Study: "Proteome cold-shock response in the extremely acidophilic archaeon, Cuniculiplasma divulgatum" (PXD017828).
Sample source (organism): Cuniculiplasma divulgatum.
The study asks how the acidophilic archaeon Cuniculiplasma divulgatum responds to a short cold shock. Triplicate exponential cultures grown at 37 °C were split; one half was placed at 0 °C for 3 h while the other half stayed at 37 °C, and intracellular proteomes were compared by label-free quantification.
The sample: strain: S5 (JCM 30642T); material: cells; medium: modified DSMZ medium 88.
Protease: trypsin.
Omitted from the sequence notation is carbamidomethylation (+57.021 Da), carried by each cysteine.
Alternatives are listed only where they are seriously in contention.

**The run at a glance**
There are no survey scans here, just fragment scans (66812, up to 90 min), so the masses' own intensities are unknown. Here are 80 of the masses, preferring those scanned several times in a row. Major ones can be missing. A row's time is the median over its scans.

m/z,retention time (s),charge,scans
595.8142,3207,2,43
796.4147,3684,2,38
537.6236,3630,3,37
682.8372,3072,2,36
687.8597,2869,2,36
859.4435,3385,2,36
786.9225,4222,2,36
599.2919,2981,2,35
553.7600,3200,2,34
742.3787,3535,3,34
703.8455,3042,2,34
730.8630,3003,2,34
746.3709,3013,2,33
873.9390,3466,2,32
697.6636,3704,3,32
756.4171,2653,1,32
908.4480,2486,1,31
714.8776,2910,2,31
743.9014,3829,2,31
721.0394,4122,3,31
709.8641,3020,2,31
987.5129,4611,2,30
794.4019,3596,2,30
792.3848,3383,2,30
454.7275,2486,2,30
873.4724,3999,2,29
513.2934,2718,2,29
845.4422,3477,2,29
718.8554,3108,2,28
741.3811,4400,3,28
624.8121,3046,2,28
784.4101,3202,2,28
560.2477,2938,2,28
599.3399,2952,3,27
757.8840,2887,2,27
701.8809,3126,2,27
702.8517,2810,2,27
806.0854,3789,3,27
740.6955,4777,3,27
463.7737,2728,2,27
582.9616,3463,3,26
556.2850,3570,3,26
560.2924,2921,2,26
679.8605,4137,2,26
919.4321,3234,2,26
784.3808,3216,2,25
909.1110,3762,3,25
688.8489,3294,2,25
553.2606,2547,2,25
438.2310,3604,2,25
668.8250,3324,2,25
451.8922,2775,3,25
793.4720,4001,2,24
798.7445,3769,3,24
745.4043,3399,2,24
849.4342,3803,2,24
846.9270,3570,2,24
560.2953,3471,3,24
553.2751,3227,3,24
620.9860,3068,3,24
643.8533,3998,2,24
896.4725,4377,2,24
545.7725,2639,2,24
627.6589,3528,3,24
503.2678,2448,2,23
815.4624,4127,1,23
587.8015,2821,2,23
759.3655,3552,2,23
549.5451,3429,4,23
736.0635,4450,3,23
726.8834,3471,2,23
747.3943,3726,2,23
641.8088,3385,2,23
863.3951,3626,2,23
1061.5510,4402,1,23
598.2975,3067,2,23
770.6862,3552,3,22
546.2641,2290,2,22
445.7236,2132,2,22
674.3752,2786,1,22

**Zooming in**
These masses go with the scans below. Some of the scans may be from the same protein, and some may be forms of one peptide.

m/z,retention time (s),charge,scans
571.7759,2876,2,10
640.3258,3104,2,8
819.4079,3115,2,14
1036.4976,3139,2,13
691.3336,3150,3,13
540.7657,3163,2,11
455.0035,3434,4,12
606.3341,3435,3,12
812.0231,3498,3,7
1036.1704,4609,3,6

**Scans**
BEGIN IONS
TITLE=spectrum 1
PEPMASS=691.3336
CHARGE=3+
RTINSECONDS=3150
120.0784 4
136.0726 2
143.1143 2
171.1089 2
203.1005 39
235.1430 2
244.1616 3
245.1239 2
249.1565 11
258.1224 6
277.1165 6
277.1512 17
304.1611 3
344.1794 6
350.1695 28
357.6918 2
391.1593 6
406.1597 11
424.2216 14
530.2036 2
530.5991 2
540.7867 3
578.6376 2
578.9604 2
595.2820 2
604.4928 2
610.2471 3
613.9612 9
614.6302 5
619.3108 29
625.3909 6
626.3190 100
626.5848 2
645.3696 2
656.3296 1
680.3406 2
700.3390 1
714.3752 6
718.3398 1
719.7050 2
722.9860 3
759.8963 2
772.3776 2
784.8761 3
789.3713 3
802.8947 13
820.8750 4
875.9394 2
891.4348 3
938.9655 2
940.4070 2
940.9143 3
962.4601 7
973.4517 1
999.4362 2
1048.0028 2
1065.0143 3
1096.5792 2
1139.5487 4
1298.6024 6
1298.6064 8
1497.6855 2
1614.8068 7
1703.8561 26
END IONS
Likeliest peptide: GNSLSTTIPNNPTGDLEGER
P(correct): 60%
Source protein: Subgroup Ib aspartate aminotransferase (CPM_0044, A0A1R4A4P3), if the peptide is right
Annotated peaks: 304.1611: y2, 718.3398: y6, 973.4517: y9, 1298.6024: y12, 700.3390: y6-H2O

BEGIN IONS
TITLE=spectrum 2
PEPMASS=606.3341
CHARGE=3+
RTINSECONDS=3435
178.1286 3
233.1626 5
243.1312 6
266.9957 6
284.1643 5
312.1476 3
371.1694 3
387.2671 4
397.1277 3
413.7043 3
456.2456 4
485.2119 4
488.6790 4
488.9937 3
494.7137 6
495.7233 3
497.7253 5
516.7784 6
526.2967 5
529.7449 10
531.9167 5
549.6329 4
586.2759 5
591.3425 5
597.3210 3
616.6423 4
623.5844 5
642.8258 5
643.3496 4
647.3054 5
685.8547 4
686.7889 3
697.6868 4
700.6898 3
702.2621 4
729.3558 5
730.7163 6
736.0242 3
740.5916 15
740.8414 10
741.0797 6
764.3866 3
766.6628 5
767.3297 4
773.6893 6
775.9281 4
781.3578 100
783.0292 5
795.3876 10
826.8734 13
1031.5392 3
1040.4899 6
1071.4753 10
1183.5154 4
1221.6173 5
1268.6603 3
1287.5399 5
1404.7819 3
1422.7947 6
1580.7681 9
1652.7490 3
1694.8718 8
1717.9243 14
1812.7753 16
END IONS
Likeliest peptide: VAEKPLFEFINEKPR
P(correct): 60%
Source protein: o-succinylbenzoate synthase (CPM_1663, A0A1N5W6P8), if the peptide is right
Annotated peaks: 643.3496: y5, 516.7784: y8++, 549.6329: y13+++, 1717.9243: y14

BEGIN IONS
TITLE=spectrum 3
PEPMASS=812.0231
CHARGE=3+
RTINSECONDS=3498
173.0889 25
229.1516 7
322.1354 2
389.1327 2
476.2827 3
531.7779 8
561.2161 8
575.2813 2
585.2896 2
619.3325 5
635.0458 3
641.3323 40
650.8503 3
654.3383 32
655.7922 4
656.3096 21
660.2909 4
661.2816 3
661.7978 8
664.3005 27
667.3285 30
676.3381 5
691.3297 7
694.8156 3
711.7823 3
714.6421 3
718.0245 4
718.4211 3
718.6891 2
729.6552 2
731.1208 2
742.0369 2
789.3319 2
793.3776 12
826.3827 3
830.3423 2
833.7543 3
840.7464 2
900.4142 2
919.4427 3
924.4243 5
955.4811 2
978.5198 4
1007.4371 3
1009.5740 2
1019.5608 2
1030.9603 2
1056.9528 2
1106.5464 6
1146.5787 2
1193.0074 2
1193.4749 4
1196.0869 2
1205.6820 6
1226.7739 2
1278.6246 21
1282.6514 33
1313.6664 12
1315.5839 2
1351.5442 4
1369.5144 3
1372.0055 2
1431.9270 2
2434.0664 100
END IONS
Likeliest peptide: SSFVYVHTDGDSSQMAEDMLSK
P(correct): 60%
Source protein: Subgroup Ib aspartate aminotransferase (CPM_0044, A0A1R4A4P3), if the peptide is right
Annotated peaks: 793.3776: y7, 924.4243: y8, 1007.4371: y18++, 1056.9528: y19++, 322.1354: b3, 575.2813: y5-H2O, 2434.0664: parent

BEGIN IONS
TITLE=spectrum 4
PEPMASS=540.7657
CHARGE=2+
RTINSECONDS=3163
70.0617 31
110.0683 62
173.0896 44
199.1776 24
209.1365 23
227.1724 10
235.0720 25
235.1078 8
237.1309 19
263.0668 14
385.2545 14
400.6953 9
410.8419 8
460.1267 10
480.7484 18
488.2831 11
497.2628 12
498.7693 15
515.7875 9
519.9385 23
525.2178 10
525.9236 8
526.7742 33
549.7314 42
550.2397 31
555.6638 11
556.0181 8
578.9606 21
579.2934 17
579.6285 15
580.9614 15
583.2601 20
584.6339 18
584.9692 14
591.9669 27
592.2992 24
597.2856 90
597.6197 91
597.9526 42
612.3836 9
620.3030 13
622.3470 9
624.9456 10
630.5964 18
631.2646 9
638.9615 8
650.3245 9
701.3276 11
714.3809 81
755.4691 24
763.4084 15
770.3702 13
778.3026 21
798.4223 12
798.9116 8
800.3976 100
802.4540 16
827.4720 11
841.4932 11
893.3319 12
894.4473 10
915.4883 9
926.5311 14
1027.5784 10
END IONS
Likeliest peptide: NLEEYLDGK
P(correct): 60%
Source protein: Subgroup Ib aspartate aminotransferase (CPM_0044, A0A1R4A4P3), if the peptide is right
Annotated peaks: 631.2646: b5-H2O

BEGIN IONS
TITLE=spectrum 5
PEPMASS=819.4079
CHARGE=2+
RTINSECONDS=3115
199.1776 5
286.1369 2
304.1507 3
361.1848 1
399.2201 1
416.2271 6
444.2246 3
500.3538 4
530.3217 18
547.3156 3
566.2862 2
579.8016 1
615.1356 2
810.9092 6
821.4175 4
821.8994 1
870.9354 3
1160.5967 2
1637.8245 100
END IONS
Likeliest peptide: no peptide assigned

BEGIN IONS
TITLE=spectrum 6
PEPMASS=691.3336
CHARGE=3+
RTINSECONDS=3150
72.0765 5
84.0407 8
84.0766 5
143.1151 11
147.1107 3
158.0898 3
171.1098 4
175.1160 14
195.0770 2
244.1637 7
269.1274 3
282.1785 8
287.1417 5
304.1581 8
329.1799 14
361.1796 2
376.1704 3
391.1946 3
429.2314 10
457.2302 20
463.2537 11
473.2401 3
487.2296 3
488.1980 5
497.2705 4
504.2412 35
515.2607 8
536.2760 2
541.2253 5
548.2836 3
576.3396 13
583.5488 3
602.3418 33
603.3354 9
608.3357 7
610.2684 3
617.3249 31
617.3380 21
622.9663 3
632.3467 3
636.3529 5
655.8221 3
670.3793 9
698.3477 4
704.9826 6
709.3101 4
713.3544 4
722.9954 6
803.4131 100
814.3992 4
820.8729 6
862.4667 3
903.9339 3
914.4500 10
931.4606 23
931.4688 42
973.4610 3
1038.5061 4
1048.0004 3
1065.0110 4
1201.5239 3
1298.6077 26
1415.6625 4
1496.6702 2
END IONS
Likeliest peptide: GNSLSTTIPNNPTGDLEGER
P(correct): 90%
Source protein: Subgroup Ib aspartate aminotransferase (CPM_0044, A0A1R4A4P3)
Annotated peaks: 175.1160: y1, 304.1581: y2, 361.1796: y3, 973.4610: y9, 487.2296: y9++, 1201.5239: y11, 1298.6077: y12, 158.0898: y1-NH3

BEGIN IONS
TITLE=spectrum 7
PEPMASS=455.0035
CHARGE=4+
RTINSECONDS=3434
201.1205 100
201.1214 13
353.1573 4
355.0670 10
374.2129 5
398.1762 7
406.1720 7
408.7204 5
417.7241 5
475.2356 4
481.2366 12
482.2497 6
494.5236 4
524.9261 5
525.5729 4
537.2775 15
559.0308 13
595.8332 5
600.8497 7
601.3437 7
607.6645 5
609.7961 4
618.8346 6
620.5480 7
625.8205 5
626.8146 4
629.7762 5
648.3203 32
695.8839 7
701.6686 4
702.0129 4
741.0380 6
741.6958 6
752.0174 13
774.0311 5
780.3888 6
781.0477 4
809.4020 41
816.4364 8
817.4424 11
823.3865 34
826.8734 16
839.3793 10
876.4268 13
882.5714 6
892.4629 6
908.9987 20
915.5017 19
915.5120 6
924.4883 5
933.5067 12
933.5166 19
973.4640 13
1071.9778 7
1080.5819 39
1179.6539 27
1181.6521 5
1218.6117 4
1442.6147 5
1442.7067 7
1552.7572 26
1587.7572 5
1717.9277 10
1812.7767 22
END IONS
Likeliest peptide: VAEKPLFEFINEKPR
P(correct): 60%
Source protein: o-succinylbenzoate synthase (CPM_1663, A0A1N5W6P8), if the peptide is right
Annotated peaks: 1717.9277: y14, 908.9987: parent++

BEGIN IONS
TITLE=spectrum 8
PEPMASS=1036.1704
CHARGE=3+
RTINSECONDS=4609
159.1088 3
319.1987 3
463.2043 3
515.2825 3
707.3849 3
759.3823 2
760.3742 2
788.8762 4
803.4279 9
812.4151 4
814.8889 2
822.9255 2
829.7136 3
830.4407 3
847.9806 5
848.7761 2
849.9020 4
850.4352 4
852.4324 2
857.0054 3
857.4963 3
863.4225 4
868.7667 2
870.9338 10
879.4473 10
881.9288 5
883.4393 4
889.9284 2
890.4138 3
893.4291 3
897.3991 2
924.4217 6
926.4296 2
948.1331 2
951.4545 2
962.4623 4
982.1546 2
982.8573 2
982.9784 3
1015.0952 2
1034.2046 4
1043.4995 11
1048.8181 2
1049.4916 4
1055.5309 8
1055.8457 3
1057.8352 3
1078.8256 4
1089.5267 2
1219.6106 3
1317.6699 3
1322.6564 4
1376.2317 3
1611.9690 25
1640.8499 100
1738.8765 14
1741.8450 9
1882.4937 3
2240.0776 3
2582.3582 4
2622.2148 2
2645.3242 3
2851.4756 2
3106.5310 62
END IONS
Likeliest peptide: ILSTPICLDESITSPEIAENAFEIGACR
P(correct): 60%
Source protein: o-succinylbenzoate synthase (CPM_1663, A0A1N5W6P8), if the peptide is right
Annotated peaks: 463.2043: y4, 788.8762: y14++, 982.9784: y18++, 1738.8765: b16-H2O

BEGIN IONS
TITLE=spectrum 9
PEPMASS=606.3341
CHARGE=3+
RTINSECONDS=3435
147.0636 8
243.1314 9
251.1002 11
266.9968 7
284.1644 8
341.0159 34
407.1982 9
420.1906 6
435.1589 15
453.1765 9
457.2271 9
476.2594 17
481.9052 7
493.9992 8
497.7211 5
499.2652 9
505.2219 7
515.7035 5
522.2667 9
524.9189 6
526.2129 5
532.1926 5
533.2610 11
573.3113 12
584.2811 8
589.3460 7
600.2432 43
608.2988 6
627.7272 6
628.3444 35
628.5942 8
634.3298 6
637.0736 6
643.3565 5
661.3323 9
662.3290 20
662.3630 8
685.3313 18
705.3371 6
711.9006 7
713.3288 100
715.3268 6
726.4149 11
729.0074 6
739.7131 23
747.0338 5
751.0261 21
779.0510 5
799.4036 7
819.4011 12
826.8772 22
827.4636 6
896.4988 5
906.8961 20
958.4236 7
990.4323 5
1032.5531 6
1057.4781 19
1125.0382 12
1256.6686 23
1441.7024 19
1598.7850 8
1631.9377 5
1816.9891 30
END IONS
Likeliest peptide: VAEKPLFEFINEKPR
P(correct): 60%
Source protein: o-succinylbenzoate synthase (CPM_1663, A0A1N5W6P8), if the peptide is right
Annotated peaks: 643.3565: y5, 1032.5531: y8, 573.3113: y14+++, 896.4988: b8-H2O, 1816.9891: parent

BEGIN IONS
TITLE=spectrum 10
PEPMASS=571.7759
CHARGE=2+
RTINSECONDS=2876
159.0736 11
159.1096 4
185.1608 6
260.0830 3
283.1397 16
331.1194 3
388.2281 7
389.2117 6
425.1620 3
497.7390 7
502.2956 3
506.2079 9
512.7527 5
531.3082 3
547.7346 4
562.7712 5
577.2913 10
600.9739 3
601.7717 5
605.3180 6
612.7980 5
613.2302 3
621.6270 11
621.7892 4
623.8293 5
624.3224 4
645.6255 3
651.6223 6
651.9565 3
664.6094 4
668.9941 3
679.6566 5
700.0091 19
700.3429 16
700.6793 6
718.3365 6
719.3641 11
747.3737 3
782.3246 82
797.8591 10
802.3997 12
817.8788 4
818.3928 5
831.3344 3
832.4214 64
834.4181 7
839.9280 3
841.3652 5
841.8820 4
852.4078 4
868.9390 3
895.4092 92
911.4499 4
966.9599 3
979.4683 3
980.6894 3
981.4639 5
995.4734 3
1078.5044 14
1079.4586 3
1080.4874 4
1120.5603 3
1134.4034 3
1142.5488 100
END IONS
Likeliest peptide: YFSQDIVDR
P(correct): 90%
Source protein: o-succinylbenzoate synthase (CPM_1663, A0A1N5W6P8)
Annotated peaks: 389.2117: y3, 502.2956: y4, 832.4214: y7, 979.4683: y8, 283.1397: a2, 562.7712: parent-H2O++, 1142.5488: parent

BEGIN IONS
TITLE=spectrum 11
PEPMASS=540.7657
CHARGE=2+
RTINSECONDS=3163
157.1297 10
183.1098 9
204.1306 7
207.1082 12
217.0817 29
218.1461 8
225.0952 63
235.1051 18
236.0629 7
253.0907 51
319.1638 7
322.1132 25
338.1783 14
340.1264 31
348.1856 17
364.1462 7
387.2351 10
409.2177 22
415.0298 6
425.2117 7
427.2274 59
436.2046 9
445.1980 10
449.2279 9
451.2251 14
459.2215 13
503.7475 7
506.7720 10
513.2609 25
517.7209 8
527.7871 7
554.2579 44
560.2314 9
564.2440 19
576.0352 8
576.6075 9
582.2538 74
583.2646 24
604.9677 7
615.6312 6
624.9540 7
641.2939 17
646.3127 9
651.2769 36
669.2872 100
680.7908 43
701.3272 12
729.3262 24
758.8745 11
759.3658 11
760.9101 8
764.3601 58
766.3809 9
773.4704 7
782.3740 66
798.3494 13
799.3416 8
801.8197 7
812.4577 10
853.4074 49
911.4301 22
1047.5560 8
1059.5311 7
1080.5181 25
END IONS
Likeliest peptide: NLEEYLDGK
P(correct): 90%
Source protein: Subgroup Ib aspartate aminotransferase (CPM_0044, A0A1R4A4P3)
Annotated peaks: 204.1306: y2, 319.1638: y3, 853.4074: y7, 1080.5181: parent

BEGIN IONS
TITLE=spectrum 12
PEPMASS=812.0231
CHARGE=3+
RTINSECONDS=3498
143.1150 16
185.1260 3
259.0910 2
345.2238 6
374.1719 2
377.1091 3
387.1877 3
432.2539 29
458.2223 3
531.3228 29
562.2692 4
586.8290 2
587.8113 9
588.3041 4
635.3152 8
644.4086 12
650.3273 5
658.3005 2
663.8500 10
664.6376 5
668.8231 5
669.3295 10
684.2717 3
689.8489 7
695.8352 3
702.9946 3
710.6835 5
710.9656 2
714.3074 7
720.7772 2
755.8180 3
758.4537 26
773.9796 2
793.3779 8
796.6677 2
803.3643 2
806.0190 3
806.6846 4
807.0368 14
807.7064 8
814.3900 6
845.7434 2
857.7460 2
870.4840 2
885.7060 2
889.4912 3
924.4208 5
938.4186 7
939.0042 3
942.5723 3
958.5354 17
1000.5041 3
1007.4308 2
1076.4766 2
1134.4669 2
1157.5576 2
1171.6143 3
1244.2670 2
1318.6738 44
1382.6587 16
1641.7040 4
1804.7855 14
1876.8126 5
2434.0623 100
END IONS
Likeliest peptide: SSFVYVHTDGDSSQMAEDMLSK
P(correct): 60%
Source protein: Subgroup Ib aspartate aminotransferase (CPM_0044, A0A1R4A4P3), if the peptide is right
Annotated peaks: 793.3779: y7, 924.4208: y8, 1007.4308: y18++, 755.8180: b14++, 1641.7040: b15, 806.0190: parent-H2O+++, 2434.0623: parent

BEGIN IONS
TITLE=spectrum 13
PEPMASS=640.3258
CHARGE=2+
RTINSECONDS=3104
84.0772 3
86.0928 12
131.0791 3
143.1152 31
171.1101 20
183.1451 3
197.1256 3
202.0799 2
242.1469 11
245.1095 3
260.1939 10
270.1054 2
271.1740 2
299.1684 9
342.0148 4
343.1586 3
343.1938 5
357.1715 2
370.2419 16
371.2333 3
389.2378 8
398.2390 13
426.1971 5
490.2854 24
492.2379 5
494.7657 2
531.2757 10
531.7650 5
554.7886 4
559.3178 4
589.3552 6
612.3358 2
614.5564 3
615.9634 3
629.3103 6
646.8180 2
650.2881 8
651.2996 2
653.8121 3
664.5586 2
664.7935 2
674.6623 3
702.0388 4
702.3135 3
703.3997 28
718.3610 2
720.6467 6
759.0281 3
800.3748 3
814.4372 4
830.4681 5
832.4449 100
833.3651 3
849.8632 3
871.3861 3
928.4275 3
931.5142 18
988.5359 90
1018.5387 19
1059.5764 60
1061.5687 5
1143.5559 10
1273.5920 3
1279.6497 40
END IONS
Likeliest peptide: no reliable match

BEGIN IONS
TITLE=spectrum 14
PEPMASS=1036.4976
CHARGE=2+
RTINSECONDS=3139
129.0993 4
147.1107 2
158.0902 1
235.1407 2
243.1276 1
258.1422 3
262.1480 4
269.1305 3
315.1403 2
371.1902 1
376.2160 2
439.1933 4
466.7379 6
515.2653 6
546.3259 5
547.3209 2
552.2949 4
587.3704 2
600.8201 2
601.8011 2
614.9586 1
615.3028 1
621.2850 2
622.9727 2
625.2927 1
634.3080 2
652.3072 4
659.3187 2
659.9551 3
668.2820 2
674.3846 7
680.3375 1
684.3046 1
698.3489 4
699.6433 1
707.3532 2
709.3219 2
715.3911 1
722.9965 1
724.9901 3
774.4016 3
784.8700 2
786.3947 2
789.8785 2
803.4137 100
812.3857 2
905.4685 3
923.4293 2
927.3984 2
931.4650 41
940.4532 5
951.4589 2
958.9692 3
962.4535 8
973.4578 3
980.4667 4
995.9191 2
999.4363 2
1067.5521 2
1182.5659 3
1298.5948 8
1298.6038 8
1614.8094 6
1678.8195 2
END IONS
Likeliest peptide: GNSLSTTIPNNPTGDLEGER
P(correct): 60%
Source protein: Subgroup Ib aspartate aminotransferase (CPM_0044, A0A1R4A4P3), if the peptide is right
Annotated peaks: 973.4578: y9, 1298.5948: y12, 774.4016: b8, 158.0902: y1-NH3

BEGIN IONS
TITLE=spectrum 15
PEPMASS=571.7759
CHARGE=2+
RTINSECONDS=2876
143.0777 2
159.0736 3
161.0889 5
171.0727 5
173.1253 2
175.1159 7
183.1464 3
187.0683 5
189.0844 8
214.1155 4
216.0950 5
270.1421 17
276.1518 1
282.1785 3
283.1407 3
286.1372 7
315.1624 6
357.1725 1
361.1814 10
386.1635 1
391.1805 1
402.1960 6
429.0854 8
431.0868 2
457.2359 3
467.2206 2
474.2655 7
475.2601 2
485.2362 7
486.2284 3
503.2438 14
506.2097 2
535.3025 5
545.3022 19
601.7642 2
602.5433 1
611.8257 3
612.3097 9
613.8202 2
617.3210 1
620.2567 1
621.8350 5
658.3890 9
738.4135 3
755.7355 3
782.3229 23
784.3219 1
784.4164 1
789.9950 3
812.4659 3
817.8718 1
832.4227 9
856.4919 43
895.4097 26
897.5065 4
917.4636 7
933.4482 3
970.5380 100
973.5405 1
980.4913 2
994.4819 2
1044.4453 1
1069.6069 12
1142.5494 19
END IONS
Likeliest peptide: YFSQDIVDR
P(correct): 90%
Source protein: o-succinylbenzoate synthase (CPM_1663, A0A1N5W6P8)
Annotated peaks: 175.1159: y1, 617.3210: y5, 832.4227: y7, 283.1407: a2, 1142.5494: parent

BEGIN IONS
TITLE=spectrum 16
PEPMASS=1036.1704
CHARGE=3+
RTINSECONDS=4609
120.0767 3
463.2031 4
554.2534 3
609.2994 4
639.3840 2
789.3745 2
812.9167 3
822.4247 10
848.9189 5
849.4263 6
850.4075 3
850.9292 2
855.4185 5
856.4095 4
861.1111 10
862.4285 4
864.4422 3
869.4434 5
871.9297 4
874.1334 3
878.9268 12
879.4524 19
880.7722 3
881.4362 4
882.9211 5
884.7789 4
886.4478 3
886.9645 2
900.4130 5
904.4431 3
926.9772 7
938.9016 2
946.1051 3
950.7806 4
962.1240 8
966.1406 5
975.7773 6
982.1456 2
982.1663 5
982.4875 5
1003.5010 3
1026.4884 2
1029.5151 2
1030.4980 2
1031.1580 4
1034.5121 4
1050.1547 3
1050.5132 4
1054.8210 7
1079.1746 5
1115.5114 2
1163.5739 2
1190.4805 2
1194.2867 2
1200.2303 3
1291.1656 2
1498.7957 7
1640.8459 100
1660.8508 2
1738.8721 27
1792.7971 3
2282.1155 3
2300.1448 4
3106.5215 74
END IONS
Likeliest peptide: ILSTPICLDESITSPEIAENAFEIGACR
P(correct): 60%
Source protein: o-succinylbenzoate synthase (CPM_1663, A0A1N5W6P8), if the peptide is right
Annotated peaks: 463.2031: y4, 882.9211: y16++, 1738.8721: b16-H2O, 1030.4980: parent-NH3+++, 3106.5215: parent

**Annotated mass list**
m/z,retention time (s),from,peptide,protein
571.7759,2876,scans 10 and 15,YFSQDIVDR,o-succinylbenzoate synthase (A0A1N5W6P8)
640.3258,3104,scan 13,unassigned,-
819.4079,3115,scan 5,unassigned,-
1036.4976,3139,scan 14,GNSLSTTIPNNPTGDLEGER (uncertain),"Subgroup Ib aspartate aminotransferase (A0A1R4A4P3), if the peptide is right"
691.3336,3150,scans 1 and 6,GNSLSTTIPNNPTGDLEGER,Subgroup Ib aspartate aminotransferase (A0A1R4A4P3)
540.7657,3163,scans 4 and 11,NLEEYLDGK,Subgroup Ib aspartate aminotransferase (A0A1R4A4P3)
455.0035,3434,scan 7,VAEKPLFEFINEKPR (uncertain),"o-succinylbenzoate synthase (A0A1N5W6P8), if the peptide is right"
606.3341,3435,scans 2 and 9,VAEKPLFEFINEKPR (uncertain),"o-succinylbenzoate synthase (A0A1N5W6P8), if the peptide is right"
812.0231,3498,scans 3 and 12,SSFVYVHTDGDSSQMAEDMLSK (uncertain),"Subgroup Ib aspartate aminotransferase (A0A1R4A4P3), if the peptide is right"
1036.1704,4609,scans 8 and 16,ILSTPICLDESITSPEIAENAFEIGACR (uncertain),"o-succinylbenzoate synthase (A0A1N5W6P8), if the peptide is right"

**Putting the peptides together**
- Scans 6 and 11: 2 peptides of Subgroup Ib aspartate aminotransferase (CPM_0044, A0A1R4A4P3). These scans cover residues 130-158 of its 343 residues. Scans 1, 3, 4, 12 and 14 may belong here too.